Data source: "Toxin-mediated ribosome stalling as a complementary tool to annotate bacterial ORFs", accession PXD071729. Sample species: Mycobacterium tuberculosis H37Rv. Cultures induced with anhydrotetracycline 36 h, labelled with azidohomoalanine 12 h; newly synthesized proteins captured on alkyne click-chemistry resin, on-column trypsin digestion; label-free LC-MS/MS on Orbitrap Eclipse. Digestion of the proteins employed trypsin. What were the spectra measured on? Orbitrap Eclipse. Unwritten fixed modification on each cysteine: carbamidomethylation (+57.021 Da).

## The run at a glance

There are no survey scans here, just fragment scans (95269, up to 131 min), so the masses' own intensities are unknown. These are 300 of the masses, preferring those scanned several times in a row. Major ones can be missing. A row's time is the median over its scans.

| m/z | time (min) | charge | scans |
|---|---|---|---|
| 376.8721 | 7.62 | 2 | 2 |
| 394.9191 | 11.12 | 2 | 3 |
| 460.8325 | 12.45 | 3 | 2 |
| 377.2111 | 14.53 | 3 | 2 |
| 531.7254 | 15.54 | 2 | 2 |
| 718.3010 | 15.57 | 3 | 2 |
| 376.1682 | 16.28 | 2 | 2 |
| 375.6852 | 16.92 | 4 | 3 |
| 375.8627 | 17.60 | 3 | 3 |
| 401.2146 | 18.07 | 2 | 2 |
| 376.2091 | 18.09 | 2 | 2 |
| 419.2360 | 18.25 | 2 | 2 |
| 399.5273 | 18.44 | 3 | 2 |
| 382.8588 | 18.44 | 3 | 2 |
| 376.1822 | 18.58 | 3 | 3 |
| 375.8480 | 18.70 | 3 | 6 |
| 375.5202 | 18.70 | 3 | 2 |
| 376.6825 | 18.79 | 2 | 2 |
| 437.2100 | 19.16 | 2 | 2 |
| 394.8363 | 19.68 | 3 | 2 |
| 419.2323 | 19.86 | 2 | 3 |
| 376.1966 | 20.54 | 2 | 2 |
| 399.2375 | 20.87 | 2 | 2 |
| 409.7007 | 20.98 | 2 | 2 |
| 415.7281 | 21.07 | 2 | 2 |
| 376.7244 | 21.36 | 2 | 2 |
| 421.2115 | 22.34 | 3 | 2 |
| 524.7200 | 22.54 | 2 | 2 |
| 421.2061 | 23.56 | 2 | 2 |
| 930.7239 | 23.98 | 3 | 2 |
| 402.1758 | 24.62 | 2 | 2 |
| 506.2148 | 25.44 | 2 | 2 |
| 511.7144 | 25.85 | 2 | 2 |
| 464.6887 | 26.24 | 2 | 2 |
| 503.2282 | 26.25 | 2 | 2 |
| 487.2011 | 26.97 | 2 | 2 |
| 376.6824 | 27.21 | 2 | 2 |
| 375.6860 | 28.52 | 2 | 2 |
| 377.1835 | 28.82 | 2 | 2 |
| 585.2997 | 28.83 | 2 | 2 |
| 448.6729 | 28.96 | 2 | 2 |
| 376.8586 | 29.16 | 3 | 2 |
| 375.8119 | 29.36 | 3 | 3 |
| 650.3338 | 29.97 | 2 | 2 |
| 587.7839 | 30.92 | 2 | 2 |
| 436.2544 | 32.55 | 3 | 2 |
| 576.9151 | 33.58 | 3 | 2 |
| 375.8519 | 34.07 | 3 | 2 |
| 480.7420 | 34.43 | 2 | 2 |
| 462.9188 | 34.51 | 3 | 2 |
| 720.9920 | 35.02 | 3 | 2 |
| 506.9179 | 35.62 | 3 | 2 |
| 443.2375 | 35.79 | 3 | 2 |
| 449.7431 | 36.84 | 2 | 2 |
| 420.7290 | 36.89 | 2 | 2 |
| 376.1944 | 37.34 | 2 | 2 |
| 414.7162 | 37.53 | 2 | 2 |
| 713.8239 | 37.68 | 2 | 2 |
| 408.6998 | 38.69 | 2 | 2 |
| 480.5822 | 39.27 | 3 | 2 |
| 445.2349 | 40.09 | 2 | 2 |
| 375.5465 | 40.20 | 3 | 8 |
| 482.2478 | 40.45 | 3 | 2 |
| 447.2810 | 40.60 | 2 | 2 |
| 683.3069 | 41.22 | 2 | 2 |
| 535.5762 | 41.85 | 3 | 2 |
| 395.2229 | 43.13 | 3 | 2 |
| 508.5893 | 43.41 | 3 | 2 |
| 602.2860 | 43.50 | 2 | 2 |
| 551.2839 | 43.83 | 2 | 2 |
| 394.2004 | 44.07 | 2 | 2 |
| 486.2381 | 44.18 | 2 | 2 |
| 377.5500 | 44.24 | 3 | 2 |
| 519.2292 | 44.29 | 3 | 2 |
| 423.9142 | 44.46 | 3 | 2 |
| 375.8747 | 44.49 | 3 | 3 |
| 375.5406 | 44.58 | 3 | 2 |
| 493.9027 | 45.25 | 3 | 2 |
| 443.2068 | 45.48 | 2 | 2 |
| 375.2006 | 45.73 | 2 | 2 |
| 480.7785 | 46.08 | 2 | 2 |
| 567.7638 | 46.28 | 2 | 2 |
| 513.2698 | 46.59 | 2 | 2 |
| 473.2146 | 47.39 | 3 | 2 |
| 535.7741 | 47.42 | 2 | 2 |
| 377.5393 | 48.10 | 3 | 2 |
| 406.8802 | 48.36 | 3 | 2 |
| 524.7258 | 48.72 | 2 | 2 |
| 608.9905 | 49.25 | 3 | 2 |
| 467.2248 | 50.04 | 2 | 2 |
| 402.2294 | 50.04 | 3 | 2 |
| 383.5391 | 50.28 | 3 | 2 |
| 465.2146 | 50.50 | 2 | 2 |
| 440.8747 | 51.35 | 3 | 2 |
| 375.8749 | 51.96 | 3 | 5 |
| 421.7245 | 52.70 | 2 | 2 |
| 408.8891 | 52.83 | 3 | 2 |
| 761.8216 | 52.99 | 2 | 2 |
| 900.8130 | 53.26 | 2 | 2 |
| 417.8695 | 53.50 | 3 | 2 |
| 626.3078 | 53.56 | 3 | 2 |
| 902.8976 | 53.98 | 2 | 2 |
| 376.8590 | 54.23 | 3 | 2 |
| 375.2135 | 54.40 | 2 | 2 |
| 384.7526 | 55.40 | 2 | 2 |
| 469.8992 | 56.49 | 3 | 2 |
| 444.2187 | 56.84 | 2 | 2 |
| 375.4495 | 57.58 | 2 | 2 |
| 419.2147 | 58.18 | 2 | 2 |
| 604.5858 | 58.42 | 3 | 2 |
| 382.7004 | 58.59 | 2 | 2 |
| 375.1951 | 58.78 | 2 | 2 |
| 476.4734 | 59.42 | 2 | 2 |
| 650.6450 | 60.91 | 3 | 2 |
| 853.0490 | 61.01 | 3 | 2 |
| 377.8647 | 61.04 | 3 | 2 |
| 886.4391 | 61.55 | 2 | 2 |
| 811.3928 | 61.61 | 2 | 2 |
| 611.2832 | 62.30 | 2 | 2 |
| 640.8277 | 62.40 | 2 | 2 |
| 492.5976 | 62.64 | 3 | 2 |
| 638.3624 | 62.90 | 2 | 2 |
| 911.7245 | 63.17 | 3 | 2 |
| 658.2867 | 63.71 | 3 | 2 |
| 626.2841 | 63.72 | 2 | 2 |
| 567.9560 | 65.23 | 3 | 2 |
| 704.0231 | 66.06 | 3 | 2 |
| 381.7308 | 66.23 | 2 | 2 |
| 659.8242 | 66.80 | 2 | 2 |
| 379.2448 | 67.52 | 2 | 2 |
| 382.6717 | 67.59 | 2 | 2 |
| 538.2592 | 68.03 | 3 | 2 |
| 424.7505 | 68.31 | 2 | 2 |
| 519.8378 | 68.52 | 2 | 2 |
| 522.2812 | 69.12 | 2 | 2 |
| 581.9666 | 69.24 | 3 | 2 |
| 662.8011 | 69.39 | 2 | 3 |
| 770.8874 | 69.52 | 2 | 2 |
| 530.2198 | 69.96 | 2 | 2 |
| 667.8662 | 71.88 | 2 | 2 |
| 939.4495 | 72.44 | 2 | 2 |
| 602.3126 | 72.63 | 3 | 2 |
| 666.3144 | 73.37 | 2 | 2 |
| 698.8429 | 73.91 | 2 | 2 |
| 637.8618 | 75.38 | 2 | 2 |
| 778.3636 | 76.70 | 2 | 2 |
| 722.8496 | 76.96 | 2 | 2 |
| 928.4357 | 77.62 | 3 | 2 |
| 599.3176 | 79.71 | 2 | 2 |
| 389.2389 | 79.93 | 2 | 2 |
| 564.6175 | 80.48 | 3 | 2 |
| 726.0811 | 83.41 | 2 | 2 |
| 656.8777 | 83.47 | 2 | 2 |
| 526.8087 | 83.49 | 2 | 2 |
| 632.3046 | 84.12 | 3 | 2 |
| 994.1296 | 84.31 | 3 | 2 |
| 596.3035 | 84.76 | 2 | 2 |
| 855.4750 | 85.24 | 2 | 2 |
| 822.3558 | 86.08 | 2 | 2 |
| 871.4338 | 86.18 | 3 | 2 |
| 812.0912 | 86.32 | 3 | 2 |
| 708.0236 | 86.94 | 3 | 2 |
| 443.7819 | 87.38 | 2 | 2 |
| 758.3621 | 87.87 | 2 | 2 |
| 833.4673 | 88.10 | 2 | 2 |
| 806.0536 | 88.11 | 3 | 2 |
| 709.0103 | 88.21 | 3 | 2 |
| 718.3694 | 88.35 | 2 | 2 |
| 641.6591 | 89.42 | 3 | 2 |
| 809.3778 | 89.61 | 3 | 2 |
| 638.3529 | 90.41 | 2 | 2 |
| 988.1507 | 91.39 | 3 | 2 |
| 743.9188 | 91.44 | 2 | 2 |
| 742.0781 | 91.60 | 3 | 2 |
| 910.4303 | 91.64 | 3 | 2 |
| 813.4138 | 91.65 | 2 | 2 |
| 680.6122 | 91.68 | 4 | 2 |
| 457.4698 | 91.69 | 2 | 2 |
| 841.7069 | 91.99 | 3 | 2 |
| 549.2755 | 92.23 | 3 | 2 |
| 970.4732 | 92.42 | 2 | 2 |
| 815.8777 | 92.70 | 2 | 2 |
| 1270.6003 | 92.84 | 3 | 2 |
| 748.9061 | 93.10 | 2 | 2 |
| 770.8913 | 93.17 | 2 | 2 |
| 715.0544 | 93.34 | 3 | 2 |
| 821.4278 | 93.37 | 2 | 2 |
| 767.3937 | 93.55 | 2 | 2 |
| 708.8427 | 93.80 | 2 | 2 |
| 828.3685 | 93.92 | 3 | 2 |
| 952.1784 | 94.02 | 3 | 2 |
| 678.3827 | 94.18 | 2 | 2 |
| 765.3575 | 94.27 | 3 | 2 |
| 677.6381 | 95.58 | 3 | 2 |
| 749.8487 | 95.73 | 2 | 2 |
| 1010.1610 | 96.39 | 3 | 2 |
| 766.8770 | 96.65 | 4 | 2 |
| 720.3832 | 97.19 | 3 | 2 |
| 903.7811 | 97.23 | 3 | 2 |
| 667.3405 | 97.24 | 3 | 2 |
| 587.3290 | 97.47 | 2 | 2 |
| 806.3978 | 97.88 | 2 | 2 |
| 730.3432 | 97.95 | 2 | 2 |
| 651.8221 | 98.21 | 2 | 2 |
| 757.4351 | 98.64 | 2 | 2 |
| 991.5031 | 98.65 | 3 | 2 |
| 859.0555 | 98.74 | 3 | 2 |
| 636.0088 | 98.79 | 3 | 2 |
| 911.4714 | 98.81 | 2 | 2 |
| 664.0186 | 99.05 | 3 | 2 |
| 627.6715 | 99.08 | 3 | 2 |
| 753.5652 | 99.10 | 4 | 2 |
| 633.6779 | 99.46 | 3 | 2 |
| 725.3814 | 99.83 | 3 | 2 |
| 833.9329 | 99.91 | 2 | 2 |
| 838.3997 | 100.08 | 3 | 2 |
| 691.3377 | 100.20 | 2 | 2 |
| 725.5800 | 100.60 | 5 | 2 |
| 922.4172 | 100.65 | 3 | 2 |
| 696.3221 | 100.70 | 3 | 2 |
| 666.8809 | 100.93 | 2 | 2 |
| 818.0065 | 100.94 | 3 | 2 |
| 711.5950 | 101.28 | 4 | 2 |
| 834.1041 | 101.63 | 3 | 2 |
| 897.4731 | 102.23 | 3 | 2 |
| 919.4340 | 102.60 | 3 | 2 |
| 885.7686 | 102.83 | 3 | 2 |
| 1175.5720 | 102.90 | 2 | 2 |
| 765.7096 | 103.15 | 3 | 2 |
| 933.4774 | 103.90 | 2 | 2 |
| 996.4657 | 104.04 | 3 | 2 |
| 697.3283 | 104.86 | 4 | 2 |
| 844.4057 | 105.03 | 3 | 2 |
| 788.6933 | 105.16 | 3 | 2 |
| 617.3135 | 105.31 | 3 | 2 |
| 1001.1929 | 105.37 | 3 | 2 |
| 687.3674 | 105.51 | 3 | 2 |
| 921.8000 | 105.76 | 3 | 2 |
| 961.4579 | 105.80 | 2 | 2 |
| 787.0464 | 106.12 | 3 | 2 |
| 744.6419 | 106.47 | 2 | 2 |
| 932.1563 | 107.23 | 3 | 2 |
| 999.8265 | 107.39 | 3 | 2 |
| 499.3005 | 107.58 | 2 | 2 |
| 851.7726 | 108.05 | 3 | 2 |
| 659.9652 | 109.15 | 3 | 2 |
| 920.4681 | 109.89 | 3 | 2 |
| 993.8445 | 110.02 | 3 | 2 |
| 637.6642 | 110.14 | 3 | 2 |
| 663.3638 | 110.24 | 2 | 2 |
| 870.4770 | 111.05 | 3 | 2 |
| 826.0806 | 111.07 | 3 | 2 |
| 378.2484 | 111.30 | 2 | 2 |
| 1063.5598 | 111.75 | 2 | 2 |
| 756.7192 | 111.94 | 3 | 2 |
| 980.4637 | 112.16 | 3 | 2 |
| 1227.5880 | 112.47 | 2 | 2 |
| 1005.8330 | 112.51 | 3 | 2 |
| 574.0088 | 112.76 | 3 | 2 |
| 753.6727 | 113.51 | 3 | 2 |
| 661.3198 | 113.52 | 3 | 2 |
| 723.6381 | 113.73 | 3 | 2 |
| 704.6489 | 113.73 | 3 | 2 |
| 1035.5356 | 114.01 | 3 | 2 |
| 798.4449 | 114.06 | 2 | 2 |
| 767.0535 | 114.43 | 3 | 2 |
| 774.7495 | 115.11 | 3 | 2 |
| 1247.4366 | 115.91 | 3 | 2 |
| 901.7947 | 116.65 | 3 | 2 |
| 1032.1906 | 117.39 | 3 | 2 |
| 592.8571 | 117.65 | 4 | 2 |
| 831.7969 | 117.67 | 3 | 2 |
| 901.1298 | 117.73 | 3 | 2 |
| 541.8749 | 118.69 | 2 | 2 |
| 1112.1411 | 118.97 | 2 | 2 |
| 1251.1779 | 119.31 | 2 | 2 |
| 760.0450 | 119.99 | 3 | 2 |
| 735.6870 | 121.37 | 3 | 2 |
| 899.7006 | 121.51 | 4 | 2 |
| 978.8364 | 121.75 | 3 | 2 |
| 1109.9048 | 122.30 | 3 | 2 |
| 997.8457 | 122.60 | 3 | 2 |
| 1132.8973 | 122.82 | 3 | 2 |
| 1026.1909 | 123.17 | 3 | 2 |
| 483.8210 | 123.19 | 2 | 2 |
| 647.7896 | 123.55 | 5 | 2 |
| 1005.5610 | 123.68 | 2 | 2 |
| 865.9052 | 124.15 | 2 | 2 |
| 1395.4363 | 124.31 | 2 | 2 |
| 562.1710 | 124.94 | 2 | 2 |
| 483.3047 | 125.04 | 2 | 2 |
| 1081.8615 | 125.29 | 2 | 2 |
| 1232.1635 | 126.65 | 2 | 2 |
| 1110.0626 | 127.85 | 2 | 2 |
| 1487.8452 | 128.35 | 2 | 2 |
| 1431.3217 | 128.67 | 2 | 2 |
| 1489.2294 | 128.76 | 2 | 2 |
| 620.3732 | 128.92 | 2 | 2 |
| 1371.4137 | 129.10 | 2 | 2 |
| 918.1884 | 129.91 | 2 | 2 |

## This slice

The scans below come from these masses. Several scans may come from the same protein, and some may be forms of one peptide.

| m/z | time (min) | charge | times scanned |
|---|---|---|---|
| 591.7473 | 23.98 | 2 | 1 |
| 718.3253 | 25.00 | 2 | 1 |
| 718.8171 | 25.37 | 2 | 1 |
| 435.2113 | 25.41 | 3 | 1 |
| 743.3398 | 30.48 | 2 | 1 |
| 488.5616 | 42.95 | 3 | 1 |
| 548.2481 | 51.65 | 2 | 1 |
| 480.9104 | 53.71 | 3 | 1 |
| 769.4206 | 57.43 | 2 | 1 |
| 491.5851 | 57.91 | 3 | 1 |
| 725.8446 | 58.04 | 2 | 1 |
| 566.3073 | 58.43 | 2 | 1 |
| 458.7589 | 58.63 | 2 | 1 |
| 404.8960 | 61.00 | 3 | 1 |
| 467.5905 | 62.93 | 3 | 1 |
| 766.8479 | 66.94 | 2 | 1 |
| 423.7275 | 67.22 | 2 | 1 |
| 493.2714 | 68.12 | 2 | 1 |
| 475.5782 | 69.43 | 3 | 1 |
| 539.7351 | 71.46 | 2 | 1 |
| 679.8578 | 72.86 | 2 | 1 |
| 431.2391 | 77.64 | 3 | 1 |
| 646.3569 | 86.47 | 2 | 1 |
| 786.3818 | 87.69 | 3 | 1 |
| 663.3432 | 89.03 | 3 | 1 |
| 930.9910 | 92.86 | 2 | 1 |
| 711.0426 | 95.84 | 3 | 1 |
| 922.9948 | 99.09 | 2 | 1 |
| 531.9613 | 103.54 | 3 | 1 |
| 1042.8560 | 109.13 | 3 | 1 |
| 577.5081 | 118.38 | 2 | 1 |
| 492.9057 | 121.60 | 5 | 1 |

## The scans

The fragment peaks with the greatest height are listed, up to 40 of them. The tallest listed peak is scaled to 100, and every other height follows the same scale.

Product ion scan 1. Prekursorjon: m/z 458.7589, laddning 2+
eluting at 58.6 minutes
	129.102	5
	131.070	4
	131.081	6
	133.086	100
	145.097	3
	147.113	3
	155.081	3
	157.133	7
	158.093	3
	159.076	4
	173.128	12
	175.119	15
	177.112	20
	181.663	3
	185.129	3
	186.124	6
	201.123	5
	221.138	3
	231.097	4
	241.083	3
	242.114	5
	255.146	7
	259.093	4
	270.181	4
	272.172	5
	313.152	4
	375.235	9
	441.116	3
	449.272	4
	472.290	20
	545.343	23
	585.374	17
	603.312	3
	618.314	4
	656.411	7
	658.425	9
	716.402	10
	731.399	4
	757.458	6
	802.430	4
Candidate: EEIGLTVR
Reliability: confident
Explained peaks: [(158.093, "y1-17"), (175.119, "y1"), (231.097, "a2"), (241.083, "b2-18"), (259.093, "b2"), (375.235, "y3"), (545.343, "y5"), (658.425, "y6")]
Probably mixed in: SATAISIPR, charge 2, m/z 458.27; its peaks: b2 159.076, y2 272.172, y4 472.290, y5 585.374, y6 656.411, y7 757.458

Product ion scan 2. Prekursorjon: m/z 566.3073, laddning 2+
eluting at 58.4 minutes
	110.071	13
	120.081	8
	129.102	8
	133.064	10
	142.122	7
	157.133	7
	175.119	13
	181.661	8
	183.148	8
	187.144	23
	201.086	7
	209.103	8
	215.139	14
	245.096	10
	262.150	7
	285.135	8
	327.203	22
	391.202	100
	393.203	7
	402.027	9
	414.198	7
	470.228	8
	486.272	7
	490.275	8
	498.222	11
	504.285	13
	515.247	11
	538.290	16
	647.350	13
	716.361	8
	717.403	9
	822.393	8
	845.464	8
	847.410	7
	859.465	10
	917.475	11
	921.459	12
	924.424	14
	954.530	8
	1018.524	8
Candidate: ITDNALIPM(+15.99)K
Reliability: confident
Explained peaks: [(129.102, "y1-18"), (187.144, "a2"), (215.139, "b2"), (327.203, "y3-64"), (391.202, "y3"), (414.198, "int DNAL"), (486.272, "y4-18"), (498.222, "b5-17"), (504.285, "y4"), (515.247, "b5"), (917.475, "y8"), (954.530, "y9-64"), (1018.524, "y9")]

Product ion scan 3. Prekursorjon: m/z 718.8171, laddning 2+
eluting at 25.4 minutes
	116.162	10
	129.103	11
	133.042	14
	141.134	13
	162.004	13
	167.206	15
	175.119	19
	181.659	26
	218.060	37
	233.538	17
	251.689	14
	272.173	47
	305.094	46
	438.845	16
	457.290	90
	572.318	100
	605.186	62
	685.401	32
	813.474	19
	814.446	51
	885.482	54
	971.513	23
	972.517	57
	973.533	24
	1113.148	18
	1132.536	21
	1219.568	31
Candidate: CGSCSAEIN(+0.98)GKPR
Reliability: confident
Explained peaks: [(133.042, "a1"), (175.119, "y1"), (218.060, "b2"), (272.173, "y2"), (305.094, "b3"), (457.290, "y4"), (572.318, "y5"), (605.186, "b6-18"), (685.401, "y6"), (814.446, "y7"), (885.482, "y8"), (972.517, "y9"), (1132.536, "y10"), (1219.568, "y11")]

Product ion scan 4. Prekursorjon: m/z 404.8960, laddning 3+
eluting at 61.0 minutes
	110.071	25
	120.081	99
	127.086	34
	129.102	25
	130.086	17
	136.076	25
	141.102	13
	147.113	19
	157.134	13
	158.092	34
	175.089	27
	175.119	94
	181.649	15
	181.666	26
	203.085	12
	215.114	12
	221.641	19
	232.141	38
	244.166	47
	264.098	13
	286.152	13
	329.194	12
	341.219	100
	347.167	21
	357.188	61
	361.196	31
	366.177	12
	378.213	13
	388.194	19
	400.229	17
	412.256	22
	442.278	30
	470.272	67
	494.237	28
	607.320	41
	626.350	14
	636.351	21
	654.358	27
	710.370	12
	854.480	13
Candidate: AREIPSFAPPK
Reliability: confident
Explained peaks: [(120.081, "imm F"), (129.102, "y1-18"), (130.086, "y1-17"), (147.113, "y1"), (244.166, "y2"), (286.152, "int RE"), (329.194, "a3"), (341.219, "y3"), (357.188, "b3"), (412.256, "y4"), (442.278, "a4"), (470.272, "b4"), (636.351, "b6-18"), (654.358, "b6")]

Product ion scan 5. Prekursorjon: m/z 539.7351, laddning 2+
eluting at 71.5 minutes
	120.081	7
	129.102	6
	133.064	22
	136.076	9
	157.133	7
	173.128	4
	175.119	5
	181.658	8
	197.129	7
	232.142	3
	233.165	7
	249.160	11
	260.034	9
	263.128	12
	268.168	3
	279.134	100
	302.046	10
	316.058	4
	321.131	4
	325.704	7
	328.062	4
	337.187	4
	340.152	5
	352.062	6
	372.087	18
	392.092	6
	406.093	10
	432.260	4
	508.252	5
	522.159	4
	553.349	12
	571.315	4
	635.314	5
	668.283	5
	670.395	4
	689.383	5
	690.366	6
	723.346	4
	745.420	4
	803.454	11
Candidate: (-17.03)-QLDAEFCGR
Reliability: probable
Explained peaks: [(120.081, "imm F"), (175.119, "y1"), (197.129, "a2"), (232.142, "y2"), (340.152, "b3"), (668.283, "y5")]

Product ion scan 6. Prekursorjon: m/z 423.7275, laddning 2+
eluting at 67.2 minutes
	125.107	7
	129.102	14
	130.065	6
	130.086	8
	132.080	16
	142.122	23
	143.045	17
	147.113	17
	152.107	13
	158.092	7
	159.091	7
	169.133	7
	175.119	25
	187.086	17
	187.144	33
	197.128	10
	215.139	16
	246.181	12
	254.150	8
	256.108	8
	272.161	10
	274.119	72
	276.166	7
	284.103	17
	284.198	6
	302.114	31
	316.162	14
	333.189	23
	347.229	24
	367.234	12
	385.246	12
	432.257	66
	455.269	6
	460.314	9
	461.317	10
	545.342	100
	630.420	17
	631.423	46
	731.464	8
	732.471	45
Candidate: DWLVSAR
Reliability: probable
Explained peaks: [(158.092, "y1-17"), (159.091, "imm W"), (175.119, "y1"), (274.119, "a2"), (284.103, "b2-18"), (302.114, "b2"), (316.162, "y3-17"), (333.189, "y3"), (432.257, "y4"), (545.342, "y5")]
Probably mixed in: LTGLITVK, charge 2, m/z 422.78; its peaks: y1 147.113, b2 215.139, y2 246.181, b3 272.161, y3 347.229, b4 385.246, y4 460.314, y6 630.420, y7 731.464

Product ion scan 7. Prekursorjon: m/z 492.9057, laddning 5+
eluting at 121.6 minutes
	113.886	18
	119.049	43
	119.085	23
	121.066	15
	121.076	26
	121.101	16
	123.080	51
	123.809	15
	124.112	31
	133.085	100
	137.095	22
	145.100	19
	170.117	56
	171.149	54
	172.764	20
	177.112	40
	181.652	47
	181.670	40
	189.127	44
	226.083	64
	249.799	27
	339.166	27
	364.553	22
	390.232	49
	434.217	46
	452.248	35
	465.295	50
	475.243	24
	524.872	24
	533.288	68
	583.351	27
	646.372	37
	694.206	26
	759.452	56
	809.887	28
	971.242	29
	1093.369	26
Candidate: unassigned

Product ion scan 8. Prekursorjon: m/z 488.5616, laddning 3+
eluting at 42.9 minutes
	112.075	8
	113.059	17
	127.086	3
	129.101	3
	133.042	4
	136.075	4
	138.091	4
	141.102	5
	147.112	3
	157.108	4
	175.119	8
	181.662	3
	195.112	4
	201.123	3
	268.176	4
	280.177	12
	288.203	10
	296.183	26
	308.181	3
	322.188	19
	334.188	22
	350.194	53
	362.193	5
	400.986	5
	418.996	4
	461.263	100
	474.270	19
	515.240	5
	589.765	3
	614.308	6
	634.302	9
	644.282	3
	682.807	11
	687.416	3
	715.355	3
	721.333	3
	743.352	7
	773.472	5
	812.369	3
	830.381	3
Candidate: VWRGDESCGELR
Reliability: confident
Explained peaks: [(133.042, "imm C(cam)"), (157.108, "y1-18"), (175.119, "y1"), (288.203, "y2"), (474.270, "y4"), (589.765, "y10(2+)"), (614.308, "b5"), (634.302, "y5"), (682.807, "y11(2+)"), (715.355, "a6"), (721.333, "y6"), (743.352, "b6"), (812.369, "b7-18"), (830.381, "b7")]

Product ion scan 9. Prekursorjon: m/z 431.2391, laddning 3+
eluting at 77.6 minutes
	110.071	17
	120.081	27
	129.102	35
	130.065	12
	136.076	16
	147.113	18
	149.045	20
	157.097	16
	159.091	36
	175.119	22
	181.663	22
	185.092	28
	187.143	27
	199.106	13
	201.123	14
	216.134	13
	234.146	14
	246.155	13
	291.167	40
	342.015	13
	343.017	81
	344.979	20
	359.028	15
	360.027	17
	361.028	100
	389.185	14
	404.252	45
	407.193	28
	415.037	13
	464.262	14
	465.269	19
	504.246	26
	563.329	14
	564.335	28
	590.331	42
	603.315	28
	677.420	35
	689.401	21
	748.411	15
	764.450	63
Candidate: KYDPVVWLGSK
Reliability: confident
Explained peaks: [(129.102, "y1-18"), (136.076, "imm Y"), (147.113, "y1"), (159.091, "imm W"), (216.134, "y2-18"), (234.146, "y2"), (291.167, "y3"), (389.185, "b3-18"), (404.252, "y4"), (407.193, "b3"), (504.246, "b4"), (590.331, "y5"), (603.315, "b5"), (689.401, "y6")]

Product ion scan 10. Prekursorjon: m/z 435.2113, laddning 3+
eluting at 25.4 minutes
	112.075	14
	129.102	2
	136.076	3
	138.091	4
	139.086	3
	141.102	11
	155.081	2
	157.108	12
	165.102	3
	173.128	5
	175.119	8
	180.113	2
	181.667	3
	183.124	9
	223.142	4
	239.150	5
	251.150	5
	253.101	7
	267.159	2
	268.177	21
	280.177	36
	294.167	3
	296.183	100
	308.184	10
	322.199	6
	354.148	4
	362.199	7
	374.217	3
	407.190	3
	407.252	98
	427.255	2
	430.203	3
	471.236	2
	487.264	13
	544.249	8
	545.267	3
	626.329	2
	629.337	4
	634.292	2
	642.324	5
Candidate: RGSENLCPQSR
Reliability: probable
Explained peaks: [(157.108, "y1-18"), (175.119, "y1"), (430.203, "b4"), (487.264, "y4"), (544.249, "b5")]

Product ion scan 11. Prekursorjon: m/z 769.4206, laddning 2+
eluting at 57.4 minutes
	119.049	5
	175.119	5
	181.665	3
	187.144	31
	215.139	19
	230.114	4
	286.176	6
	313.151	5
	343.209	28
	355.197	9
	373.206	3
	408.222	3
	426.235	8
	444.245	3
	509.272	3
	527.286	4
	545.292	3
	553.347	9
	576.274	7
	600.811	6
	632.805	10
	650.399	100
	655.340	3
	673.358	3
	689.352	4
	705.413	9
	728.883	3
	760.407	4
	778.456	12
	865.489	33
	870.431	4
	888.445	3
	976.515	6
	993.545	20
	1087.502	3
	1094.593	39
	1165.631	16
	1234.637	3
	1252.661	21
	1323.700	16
Candidate: TLASATQSQPPLPAR
Reliability: confident
Explained peaks: [(175.119, "y1"), (187.144, "a2"), (215.139, "b2"), (230.114, "int TQ"), (286.176, "b3"), (313.151, "int SQP"), (343.209, "y3"), (355.197, "b4-18"), (373.206, "b4"), (426.235, "b5-18"), (444.245, "b5"), (527.286, "b6-18"), (545.292, "b6"), (553.347, "y5"), (650.399, "y6"), (655.340, "b7-18"), (673.358, "b7"), (760.407, "p-18(2+)"), (778.456, "y7"), (865.489, "y8"), (870.431, "b9-18"), (888.445, "b9"), (976.515, "y9-17"), (993.545, "y9"), (1094.593, "y10"), (1165.631, "y11"), (1252.661, "y12"), (1323.700, "y13")]

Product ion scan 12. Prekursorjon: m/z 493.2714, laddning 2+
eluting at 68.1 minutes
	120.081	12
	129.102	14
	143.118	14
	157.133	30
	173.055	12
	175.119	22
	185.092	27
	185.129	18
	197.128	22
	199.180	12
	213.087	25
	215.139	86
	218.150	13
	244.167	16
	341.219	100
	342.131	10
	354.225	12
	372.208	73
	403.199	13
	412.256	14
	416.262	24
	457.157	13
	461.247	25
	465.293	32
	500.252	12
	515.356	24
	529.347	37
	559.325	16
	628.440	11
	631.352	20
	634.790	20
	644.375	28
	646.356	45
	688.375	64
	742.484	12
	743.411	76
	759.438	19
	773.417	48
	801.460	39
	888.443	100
Relative to scan 4, this peptide measures about 227.14 Da lighter. The peaks in common include scan 4's y2, y3 and y4.
Candidate: EIPSFAPPK
Reliability: confident
Explained peaks: [(120.081, "imm F"), (129.102, "y1-18"), (215.139, "a2"), (244.167, "y2"), (341.219, "y3"), (372.208, "y7(2+)"), (403.199, "int PSFA"), (412.256, "y4"), (500.252, "int PSFAP"), (559.325, "y5"), (646.356, "y6"), (743.411, "y7")]
Probably mixed in: ALLGGLGAASR, charge 2, m/z 493.29; its peaks: y1 175.119, b2 185.129, y5 461.247, y7 631.352, y8 688.375, y9 801.460

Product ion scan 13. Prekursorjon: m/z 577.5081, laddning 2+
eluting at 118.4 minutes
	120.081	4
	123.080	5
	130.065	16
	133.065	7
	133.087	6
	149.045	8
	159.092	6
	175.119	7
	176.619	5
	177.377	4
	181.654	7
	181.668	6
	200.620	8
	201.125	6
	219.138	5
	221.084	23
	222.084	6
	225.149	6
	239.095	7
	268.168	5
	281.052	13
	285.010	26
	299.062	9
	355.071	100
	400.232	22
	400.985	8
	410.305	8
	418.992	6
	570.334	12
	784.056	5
Candidate: no peptide assigned

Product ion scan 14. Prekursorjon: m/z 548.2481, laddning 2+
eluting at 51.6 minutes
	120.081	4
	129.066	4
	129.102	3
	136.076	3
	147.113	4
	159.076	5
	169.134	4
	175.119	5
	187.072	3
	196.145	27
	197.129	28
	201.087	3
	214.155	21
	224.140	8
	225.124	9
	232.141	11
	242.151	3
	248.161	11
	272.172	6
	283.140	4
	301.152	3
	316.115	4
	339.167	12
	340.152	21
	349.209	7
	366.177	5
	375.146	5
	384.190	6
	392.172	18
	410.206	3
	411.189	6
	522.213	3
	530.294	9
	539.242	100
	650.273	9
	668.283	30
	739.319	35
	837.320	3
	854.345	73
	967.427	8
Compared with scan 5, the neutral mass is about 17.03 Da heavier. Recurring here: that scan's y1, y2 and y5.
Candidate: QLDAEFCGR
Reliability: confident
Explained peaks: [(120.081, "imm F"), (159.076, "int DA-28"), (175.119, "y1"), (187.072, "int DA"), (201.087, "int AE"), (214.155, "a2"), (224.140, "b2-18"), (225.124, "b2-17"), (232.141, "y2"), (242.151, "b2"), (316.115, "int DAE"), (339.167, "b3-18"), (340.152, "b3-17"), (375.146, "y3-17"), (392.172, "y3"), (410.206, "b4-18"), (411.189, "b4-17"), (522.213, "y4-17"), (539.242, "y4"), (650.273, "y5-18"), (668.283, "y5"), (739.319, "y6"), (837.320, "y7-17"), (854.345, "y7"), (967.427, "y8")]

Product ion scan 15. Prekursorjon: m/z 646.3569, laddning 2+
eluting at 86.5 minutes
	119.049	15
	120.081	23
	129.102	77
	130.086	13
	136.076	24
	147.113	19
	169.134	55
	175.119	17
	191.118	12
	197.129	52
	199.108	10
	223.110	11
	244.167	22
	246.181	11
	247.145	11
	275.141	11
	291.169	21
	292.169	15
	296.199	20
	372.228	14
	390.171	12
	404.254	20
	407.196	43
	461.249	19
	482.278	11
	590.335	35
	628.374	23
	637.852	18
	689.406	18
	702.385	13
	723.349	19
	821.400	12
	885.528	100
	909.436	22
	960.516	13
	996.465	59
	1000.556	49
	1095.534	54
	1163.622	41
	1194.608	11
The same neutral mass as scan 9, in a different charge state, but 9 min later. Shared peaks include scan 9's b3, y1, y3, y4, y5 and y6.
Candidate: KYDPVVWLGSK
Reliability: confident
Explained peaks: [(129.102, "y1-18"), (130.086, "y1-17"), (136.076, "imm Y"), (147.113, "y1"), (169.134, "int PV-28"), (197.129, "int PV"), (275.141, "b2-17"), (291.169, "y3"), (292.169, "b2"), (296.199, "int PVV"), (390.171, "b3-17"), (404.254, "y4"), (407.196, "b3"), (482.278, "int PVVW"), (590.335, "y5"), (637.852, "p-17(2+)"), (689.406, "y6"), (702.385, "b6"), (885.528, "y8"), (1000.556, "y9"), (1163.622, "y10")]

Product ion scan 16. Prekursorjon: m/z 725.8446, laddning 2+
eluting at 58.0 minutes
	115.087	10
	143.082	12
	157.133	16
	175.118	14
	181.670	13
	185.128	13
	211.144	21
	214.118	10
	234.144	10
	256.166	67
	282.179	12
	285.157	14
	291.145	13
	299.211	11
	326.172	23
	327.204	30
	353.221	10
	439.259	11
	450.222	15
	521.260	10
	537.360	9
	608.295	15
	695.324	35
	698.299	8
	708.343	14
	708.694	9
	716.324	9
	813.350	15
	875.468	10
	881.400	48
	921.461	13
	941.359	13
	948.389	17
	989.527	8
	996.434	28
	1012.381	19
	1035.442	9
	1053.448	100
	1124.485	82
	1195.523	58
Candidate: AALAAGDWSSASESK
Reliability: confident
Explained peaks: [(115.087, "a2"), (143.082, "b2"), (157.133, "int AL-28"), (185.128, "int AL"), (234.144, "y2"), (256.166, "b3"), (299.211, "a4"), (327.204, "b4"), (450.222, "y4"), (521.260, "y5"), (608.295, "y6"), (695.324, "y7"), (881.400, "y8"), (996.434, "y9"), (1035.442, "y10-18"), (1053.448, "y10"), (1124.485, "y11"), (1195.523, "y12")]

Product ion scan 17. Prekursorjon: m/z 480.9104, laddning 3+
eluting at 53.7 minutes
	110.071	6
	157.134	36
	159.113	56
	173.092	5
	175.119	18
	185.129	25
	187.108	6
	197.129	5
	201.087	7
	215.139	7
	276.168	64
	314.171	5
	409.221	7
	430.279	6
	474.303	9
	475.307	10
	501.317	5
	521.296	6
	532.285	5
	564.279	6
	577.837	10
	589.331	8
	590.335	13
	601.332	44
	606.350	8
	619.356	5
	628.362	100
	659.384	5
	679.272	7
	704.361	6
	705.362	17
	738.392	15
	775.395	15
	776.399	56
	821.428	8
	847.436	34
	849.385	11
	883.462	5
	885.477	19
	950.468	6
Candidate: IAELEM(+15.99)HPLDTR
Reliability: confident
Explained peaks: [(110.071, "imm H"), (157.134, "a2"), (175.119, "y1"), (185.129, "b2"), (276.168, "y2"), (314.171, "b3"), (532.285, "y9-64(2+)"), (564.279, "y9(2+)"), (601.332, "y5"), (738.392, "y6"), (776.399, "b7-64"), (821.428, "y7-64"), (950.468, "y8-64")]
Probably mixed in: SVTLRPEGTAGVVR, charge 3, m/z 481.28; its peaks: b2 187.108, y4 430.279, y5 501.317, y7 659.384, y9 885.477

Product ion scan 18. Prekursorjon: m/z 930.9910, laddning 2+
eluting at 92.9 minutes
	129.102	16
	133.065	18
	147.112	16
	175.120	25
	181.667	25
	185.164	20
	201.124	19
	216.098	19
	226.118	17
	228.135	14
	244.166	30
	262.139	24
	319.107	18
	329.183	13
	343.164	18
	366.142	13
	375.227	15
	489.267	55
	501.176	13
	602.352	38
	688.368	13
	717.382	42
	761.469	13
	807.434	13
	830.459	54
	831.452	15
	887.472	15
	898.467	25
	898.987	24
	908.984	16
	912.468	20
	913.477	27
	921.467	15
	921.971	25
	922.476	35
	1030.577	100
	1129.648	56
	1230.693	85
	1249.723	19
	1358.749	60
Candidate: IANGM(+15.99)GATVTVLDINIDK
Reliability: confident
Explained peaks: [(129.102, "y1-18"), (147.112, "y1"), (201.124, "int TV"), (228.135, "int IN"), (262.139, "y2"), (319.107, "int NGM(+15.99)"), (329.183, "int GATV"), (375.227, "y3"), (489.267, "y4"), (602.352, "y5"), (717.382, "y6"), (830.459, "y7"), (898.987, "p-64(2+)"), (922.476, "p-17(2+)"), (1030.577, "y9"), (1129.648, "y10"), (1230.693, "y11"), (1358.749, "y13")]

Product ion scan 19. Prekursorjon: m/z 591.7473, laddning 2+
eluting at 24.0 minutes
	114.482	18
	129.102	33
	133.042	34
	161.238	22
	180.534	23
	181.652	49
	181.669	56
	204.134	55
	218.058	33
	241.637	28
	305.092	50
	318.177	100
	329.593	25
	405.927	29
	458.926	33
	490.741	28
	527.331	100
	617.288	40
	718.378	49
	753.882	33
Against scan 3, the neutral mass is about 254.14 Da lighter. Recurring here: scan 3's b2 and b3. Shifted by that mass: that scan's y5 to 318.177 (y3 here), y9 to 718.378 (y7 here).
Candidate: CGSCSAEINGK
Reliability: confident
Explained peaks: [(129.102, "y1-18"), (133.042, "a1"), (204.134, "y2"), (218.058, "b2"), (305.092, "b3"), (318.177, "y3"), (718.378, "y7")]

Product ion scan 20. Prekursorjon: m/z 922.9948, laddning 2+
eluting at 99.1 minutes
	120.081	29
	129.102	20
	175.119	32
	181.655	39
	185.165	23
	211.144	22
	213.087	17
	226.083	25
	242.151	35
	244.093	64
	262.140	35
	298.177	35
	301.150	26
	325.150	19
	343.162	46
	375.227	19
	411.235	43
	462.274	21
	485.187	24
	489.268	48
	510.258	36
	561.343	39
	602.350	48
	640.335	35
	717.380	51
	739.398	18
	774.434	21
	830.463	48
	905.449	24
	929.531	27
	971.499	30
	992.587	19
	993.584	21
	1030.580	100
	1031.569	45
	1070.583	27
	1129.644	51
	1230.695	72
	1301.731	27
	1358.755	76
Against scan 18, the neutral mass is about 15.99 Da lighter. Recurring here: that scan's y4, y5, y6, y7, y9, y10, y11 and y13.
Candidate: IANGMGATVTVLDINIDK
Reliability: confident
Explained peaks: [(129.102, "y1-18"), (262.140, "y2"), (343.162, "int DIN"), (375.227, "y3"), (489.268, "y4"), (602.350, "y5"), (717.380, "y6"), (830.463, "y7"), (929.531, "y8"), (1030.580, "y9"), (1129.644, "y10"), (1230.695, "y11"), (1301.731, "y12"), (1358.755, "y13")]

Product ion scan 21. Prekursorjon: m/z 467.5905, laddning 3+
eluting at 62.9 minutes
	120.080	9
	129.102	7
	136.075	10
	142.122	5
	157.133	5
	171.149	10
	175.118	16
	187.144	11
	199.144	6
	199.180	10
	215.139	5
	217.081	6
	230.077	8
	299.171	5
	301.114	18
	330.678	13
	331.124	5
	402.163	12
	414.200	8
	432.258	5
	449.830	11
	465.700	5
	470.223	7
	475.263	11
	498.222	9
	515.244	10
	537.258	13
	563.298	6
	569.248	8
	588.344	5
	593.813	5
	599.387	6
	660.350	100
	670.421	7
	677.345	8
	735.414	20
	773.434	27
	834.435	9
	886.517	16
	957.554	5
Against scan 2, the neutral mass is about 269.15 Da heavier. Recurring here: that scan's b2 and b5. Shifted by that mass: scan 2's y3 to 660.350 (y5 here), y4 to 773.434 (y6 here).
Candidate: ITDNALIPMKER
Reliability: confident
Explained peaks: [(175.118, "y1"), (187.144, "a2"), (215.139, "b2"), (217.081, "int TD"), (230.077, "int DN"), (299.171, "int NAL"), (301.114, "int DNA"), (330.678, "y5(2+)"), (331.124, "int TDN"), (402.163, "int TDNA"), (414.200, "int DNAL"), (432.258, "y3"), (498.222, "b5-17"), (515.244, "b5"), (563.298, "y4"), (593.813, "y10(2+)"), (660.350, "y5"), (773.434, "y6"), (886.517, "y7"), (957.554, "y8")]

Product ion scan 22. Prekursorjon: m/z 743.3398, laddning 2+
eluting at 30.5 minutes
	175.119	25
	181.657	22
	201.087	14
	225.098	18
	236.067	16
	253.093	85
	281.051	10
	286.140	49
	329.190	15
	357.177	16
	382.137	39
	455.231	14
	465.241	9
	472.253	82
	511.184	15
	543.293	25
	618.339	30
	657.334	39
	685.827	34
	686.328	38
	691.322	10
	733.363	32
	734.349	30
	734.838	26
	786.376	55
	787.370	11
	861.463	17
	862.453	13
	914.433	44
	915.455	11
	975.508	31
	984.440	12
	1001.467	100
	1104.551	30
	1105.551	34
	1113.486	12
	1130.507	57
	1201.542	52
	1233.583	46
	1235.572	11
Candidate: DHEENKDAFAGPR
Reliability: confident
Explained peaks: [(175.119, "y1"), (225.098, "a2"), (253.093, "b2"), (329.190, "y3"), (382.137, "b3"), (511.184, "b4"), (618.339, "y6"), (685.827, "y12(2+)"), (686.328, "y12(2+) iso1"), (733.363, "y7"), (734.838, "p-17(2+)"), (861.463, "y8"), (975.508, "y9"), (1104.551, "y10"), (1105.551, "y10 iso1"), (1233.583, "y11")]
Probably mixed in: ADVAESQENAPAER, charge 2, m/z 743.84; its peaks: b3 286.140, b4 357.177, y4 472.253, y5 543.293, y6 657.334, y7 786.376, y8 914.433, y9 1001.467, y10 1130.507, y11 1201.542

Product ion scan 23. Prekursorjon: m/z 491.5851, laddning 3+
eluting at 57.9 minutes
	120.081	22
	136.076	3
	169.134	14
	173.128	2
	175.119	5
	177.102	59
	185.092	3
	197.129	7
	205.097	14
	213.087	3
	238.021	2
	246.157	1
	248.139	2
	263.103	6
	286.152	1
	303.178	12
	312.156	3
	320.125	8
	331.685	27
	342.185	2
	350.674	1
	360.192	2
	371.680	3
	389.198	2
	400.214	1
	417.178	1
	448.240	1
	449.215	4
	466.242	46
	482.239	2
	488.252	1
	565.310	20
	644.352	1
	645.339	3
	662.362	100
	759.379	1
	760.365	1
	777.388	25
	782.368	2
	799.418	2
Candidate: YSSAYELEGAVKR
Reliability: possible
Explained peaks: [(136.076, "imm Y"), (175.119, "y1"), (320.125, "b3-18")]

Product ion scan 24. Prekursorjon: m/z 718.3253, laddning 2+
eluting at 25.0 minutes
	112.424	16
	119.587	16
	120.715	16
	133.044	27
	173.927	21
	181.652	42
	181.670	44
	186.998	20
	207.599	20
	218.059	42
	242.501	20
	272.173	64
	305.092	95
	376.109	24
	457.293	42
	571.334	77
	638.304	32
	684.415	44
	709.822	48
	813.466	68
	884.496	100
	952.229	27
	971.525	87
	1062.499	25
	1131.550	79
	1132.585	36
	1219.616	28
Relative to scan 3, the neutral mass is about 0.98 Da lighter. The peaks in common include that scan's b2, b3, y2 and y4. Shifted by that mass: that scan's y5 to 571.334, y6 to 684.415, y7 to 813.466, y8 to 884.496, y9 to 971.525.
Candidate: CGSCSAEINGKPR
Reliability: confident
Explained peaks: [(133.044, "a1"), (218.059, "b2"), (272.173, "y2"), (305.092, "b3"), (457.293, "y4"), (571.334, "y5"), (638.304, "y12(2+)"), (684.415, "y6"), (709.822, "p-17(2+)"), (813.466, "y7"), (884.496, "y8"), (971.525, "y9"), (1131.550, "y10")]

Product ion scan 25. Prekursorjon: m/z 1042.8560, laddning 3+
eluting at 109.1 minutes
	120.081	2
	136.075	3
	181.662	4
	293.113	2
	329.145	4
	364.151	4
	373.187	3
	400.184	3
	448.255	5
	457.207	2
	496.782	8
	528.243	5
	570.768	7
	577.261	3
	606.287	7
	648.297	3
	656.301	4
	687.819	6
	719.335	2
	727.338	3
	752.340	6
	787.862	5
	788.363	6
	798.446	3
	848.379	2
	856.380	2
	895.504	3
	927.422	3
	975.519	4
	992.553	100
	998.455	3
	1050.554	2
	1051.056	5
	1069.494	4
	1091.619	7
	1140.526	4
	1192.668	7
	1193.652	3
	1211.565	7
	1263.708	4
Candidate: AEQAGAQAEAAAAAYEAAFAATVPPPVIEANR
Reliability: confident
Explained peaks: [(120.081, "imm F"), (136.075, "imm Y"), (293.113, "int YE"), (329.145, "b3"), (364.151, "int AYE"), (400.184, "b4"), (448.255, "y8(2+)"), (457.207, "b5"), (496.782, "y9(2+)"), (528.243, "b6"), (656.301, "b7"), (727.338, "b8"), (798.446, "y7"), (856.380, "b9"), (895.504, "y8"), (927.422, "b10"), (975.519, "y9-17"), (992.553, "y9"), (998.455, "b11"), (1069.494, "b12"), (1091.619, "y10"), (1140.526, "b13"), (1192.668, "y11"), (1211.565, "b14"), (1263.708, "y12")]

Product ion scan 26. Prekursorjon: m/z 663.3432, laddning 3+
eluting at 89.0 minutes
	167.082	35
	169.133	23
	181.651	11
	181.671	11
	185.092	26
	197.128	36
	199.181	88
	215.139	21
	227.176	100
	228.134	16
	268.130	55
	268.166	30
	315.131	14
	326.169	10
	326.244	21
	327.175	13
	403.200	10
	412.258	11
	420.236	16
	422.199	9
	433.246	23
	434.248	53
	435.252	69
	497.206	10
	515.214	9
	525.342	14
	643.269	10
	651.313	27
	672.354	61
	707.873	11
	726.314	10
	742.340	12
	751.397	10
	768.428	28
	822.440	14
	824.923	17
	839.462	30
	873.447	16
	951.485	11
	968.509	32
Candidate: EIPSFAPPKELQPSEYR
Reliability: probable
Explained peaks: [(215.139, "a2"), (651.313, "y5"), (672.354, "y11(2+)"), (707.873, "y12(2+)"), (824.923, "y14(2+)"), (873.447, "y15(2+)")]

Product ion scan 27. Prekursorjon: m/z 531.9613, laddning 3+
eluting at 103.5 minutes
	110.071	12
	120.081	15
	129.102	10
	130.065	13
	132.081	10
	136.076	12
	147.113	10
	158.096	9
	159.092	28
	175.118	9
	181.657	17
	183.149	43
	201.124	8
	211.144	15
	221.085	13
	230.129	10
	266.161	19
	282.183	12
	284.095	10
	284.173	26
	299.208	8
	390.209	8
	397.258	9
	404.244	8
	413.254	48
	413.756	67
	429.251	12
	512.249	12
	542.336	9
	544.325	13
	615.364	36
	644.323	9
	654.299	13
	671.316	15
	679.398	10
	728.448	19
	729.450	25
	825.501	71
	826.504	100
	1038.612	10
Candidate: none found
Several fragments fit a peptide of similar m/z: WADALGGVPLAFIHK, charge 3, m/z 532.30; its peaks: y1 147.113, y2 284.173, y3 397.258, y4 544.325, y5 615.364, b7 671.316, y6 728.448, y7 825.501, y10 1038.612

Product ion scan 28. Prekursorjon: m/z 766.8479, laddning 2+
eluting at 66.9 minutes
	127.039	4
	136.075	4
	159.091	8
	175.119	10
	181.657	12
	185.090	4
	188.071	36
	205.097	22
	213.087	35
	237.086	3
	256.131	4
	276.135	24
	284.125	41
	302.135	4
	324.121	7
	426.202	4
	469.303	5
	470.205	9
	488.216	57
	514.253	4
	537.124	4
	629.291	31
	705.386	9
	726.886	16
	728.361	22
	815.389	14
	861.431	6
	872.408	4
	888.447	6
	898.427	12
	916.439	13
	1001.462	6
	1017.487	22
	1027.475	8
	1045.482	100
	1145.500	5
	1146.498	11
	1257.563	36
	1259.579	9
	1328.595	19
Candidate: LRDEDVSTEPDAW
Reliability: confident
Explained peaks: [(159.091, "imm W"), (185.090, "int PD-28"), (205.097, "y1"), (213.087, "int PD"), (276.135, "y2"), (284.125, "int PDA"), (302.135, "int DVS"), (470.205, "y4-18"), (488.216, "y4"), (629.291, "b5"), (728.361, "b6"), (815.389, "b7"), (888.447, "a8"), (898.427, "b8-18"), (916.439, "b8"), (1017.487, "a9"), (1027.475, "b9-18"), (1045.482, "b9"), (1257.563, "b11"), (1328.595, "b12")]

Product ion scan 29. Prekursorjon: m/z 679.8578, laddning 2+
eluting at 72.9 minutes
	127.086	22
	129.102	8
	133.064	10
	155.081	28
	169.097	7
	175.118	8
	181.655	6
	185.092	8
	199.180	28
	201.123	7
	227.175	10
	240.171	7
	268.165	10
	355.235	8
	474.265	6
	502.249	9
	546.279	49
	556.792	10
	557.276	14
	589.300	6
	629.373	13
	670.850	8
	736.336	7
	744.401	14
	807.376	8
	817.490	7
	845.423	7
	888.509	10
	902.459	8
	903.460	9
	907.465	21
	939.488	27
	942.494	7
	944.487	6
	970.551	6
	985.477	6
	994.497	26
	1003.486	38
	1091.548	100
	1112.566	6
Candidate: GPIPSYDAAQALR
Reliability: confident
Explained peaks: [(127.086, "a2"), (155.081, "b2"), (175.118, "y1"), (185.092, "int PS"), (240.171, "a3"), (268.165, "b3"), (546.279, "y10(2+)"), (629.373, "y6"), (670.850, "p-18(2+)"), (744.401, "y7"), (907.465, "y8"), (994.497, "y9"), (1091.548, "y10")]

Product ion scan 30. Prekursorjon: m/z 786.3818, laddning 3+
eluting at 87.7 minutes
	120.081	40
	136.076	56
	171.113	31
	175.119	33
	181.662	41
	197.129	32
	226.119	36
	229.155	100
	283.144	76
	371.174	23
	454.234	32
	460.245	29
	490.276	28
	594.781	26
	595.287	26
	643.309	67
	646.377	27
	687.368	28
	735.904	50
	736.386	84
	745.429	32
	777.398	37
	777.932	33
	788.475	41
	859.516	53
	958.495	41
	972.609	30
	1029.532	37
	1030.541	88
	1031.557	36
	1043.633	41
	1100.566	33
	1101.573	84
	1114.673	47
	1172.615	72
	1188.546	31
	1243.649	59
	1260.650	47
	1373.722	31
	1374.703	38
Candidate: unidentified
Several fragments fit a peptide of similar m/z: ANTTAAALAGLKPAFR, charge 2, m/z 786.95; its peaks: y1 175.119, y4 490.276, y7 788.475, y8 859.516, y10 1043.633, y11 1114.673

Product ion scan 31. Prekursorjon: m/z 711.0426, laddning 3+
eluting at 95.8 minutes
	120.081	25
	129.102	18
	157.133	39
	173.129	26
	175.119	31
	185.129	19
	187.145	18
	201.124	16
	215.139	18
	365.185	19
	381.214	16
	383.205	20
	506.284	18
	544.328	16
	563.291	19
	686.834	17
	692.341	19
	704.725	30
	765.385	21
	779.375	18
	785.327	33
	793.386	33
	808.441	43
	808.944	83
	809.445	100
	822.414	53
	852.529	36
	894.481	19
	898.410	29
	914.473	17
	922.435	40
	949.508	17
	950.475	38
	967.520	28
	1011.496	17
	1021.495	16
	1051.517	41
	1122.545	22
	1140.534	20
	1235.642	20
Candidate: LTGPGGATQLAITGAGSIDQFR
Reliability: probable
Explained peaks: [(120.081, "imm F"), (175.119, "y1"), (187.145, "a2"), (215.139, "b2"), (383.205, "y6(2+)"), (765.385, "y6"), (822.414, "y7"), (949.508, "b11-18"), (950.475, "y9"), (967.520, "b11"), (1051.517, "y10"), (1235.642, "y12")]
Probably mixed in: AGHFENEIITVETESGPFR, charge 3, m/z 711.68; its peaks: y5 563.291, y6 692.341, b7 785.327, y7 793.386, b8 898.410, b9 1011.496, y9 1021.495, y10 1122.545

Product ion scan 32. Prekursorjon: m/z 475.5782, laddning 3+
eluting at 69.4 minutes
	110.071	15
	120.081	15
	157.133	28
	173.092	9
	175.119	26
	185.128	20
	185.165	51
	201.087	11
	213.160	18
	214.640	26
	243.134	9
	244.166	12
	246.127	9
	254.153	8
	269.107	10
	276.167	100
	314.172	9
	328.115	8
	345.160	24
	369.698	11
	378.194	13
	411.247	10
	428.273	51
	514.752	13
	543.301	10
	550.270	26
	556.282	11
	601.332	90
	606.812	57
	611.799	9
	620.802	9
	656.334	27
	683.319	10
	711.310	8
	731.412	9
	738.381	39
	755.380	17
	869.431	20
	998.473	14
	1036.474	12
Compared with scan 17, this peptide measures about 16.00 Da lighter. The peaks in common include that scan's b2, b3, y1, y2 and y5. Shifted by that mass, divided by the ion's charge: scan 17's y9(2+) to 556.282.
Candidate: IAELEMHPLDTR
Reliability: confident
Explained peaks: [(110.071, "imm H"), (157.133, "a2"), (173.092, "int AE-28"), (175.119, "y1"), (185.128, "b2"), (201.087, "int AE"), (243.134, "int EL"), (269.107, "int MH"), (276.167, "y2"), (314.172, "b3"), (369.698, "y6(2+)"), (556.282, "y9(2+)"), (601.332, "y5"), (611.799, "y10-18(2+)"), (620.802, "y10(2+)"), (869.431, "y7"), (998.473, "y8")]

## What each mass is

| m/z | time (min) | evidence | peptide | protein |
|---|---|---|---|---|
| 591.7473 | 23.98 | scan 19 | CGSCSAEINGK | Probable succinate dehydrogenase [iron-sulfur subunit] (Succinic dehydrogenase) (O53669) |
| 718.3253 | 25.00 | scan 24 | CGSCSAEINGKPR | Probable succinate dehydrogenase [iron-sulfur subunit] (Succinic dehydrogenase) (O53669) |
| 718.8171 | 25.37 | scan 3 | CGSCSAEIN(+0.98)GKPR | Probable succinate dehydrogenase [iron-sulfur subunit] (Succinic dehydrogenase) (O53669) |
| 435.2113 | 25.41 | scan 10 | RGSENLCPQSR | adhA |
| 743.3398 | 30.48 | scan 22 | DHEENKDAFAGPR | Probable succinate dehydrogenase [iron-sulfur subunit] (Succinic dehydrogenase) (O53669) |
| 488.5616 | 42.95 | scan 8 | VWRGDESCGELR | Probable succinate dehydrogenase [iron-sulfur subunit] (Succinic dehydrogenase) (O53669) |
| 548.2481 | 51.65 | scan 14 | QLDAEFCGR | ald |
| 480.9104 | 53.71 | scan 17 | IAELEM(+15.99)HPLDTR | Probable succinate dehydrogenase [iron-sulfur subunit] (Succinic dehydrogenase) (O53669) |
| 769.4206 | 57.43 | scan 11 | TLASATQSQPPLPAR | Conserved protein (O53448) |
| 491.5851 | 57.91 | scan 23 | YSSAYELEGAVKR (uncertain) | ald, if the peptide is right |
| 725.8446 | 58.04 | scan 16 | AALAAGDWSSASESK | nudC |
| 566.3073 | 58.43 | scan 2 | ITDNALIPM(+15.99)K | Probable succinate dehydrogenase [iron-sulfur subunit] (Succinic dehydrogenase) (O53669) |
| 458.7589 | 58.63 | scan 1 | EEIGLTVR | nudC |
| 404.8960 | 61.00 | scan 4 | AREIPSFAPPK | Probable succinate dehydrogenase [iron-sulfur subunit] (Succinic dehydrogenase) (O53669) |
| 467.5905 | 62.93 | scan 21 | ITDNALIPMKER | Probable succinate dehydrogenase [iron-sulfur subunit] (Succinic dehydrogenase) (O53669) |
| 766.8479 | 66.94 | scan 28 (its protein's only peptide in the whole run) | LRDEDVSTEPDAW | Rv3098B (rests on one peptide) |
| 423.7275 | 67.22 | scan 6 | DWLVSAR | vapC10 |
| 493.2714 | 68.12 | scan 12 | EIPSFAPPK | Probable succinate dehydrogenase [iron-sulfur subunit] (Succinic dehydrogenase) (O53669) |
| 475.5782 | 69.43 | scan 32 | IAELEMHPLDTR | Probable succinate dehydrogenase [iron-sulfur subunit] (Succinic dehydrogenase) (O53669) |
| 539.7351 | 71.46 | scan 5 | (-17.03)-QLDAEFCGR | ald |
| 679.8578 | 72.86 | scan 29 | GPIPSYDAAQALR | Conserved protein (O53448) |
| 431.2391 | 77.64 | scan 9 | KYDPVVWLGSK | Probable succinate dehydrogenase [iron-sulfur subunit] (Succinic dehydrogenase) (O53669) |
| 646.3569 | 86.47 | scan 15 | KYDPVVWLGSK | Probable succinate dehydrogenase [iron-sulfur subunit] (Succinic dehydrogenase) (O53669) |
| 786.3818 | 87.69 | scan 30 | not assigned | - |
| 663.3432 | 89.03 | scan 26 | EIPSFAPPKELQPSEYR | Probable succinate dehydrogenase [iron-sulfur subunit] (Succinic dehydrogenase) (O53669) |
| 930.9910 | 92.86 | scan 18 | IANGM(+15.99)GATVTVLDINIDK | ald |
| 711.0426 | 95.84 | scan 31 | LTGPGGATQLAITGAGSIDQFR | Conserved protein (O53448) |
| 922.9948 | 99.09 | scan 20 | IANGMGATVTVLDINIDK | ald |
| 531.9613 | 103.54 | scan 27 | not assigned | - |
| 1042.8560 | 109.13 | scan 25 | AEQAGAQAEAAAAAYEAAFAATVPPPVIEANR | PPE family protein (A0AAQ2Z3B2) |
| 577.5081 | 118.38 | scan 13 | not assigned | - |
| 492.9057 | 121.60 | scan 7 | not assigned | - |

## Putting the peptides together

- Scans 1 and 16: 2 peptides of NAD-capped RNA hydrolase NudC (nudC, P9WIX5). These scans cover residues 221-228 and 278-292 of its 313 residues.
- Scans 2, 3, 4, 8, 9, 12, 15, 17, 19, 21, 22, 24, 26 and 32: 11 peptides of Probable succinate dehydrogenase [iron-sulfur subunit] (Succinic dehydrogenase) (Rv0247c, O53669). These scans cover residues 9-20, 58-70, 111-129, 159-171, 176-187, 218-229 and 234-244 of its 248 residues.
- Scans 5, 14, 18 and 20: 2 peptides of Alanine dehydrogenase (ald, P9WQB1). These scans cover residues 186-203 and 206-214 of its 371 residues. Scan 23 may belong here too.
- Scans 11, 29 and 31: 3 peptides of Conserved protein (Rv1100, O53448). These scans cover residues 73-85 and 197-233 of its 233 residues.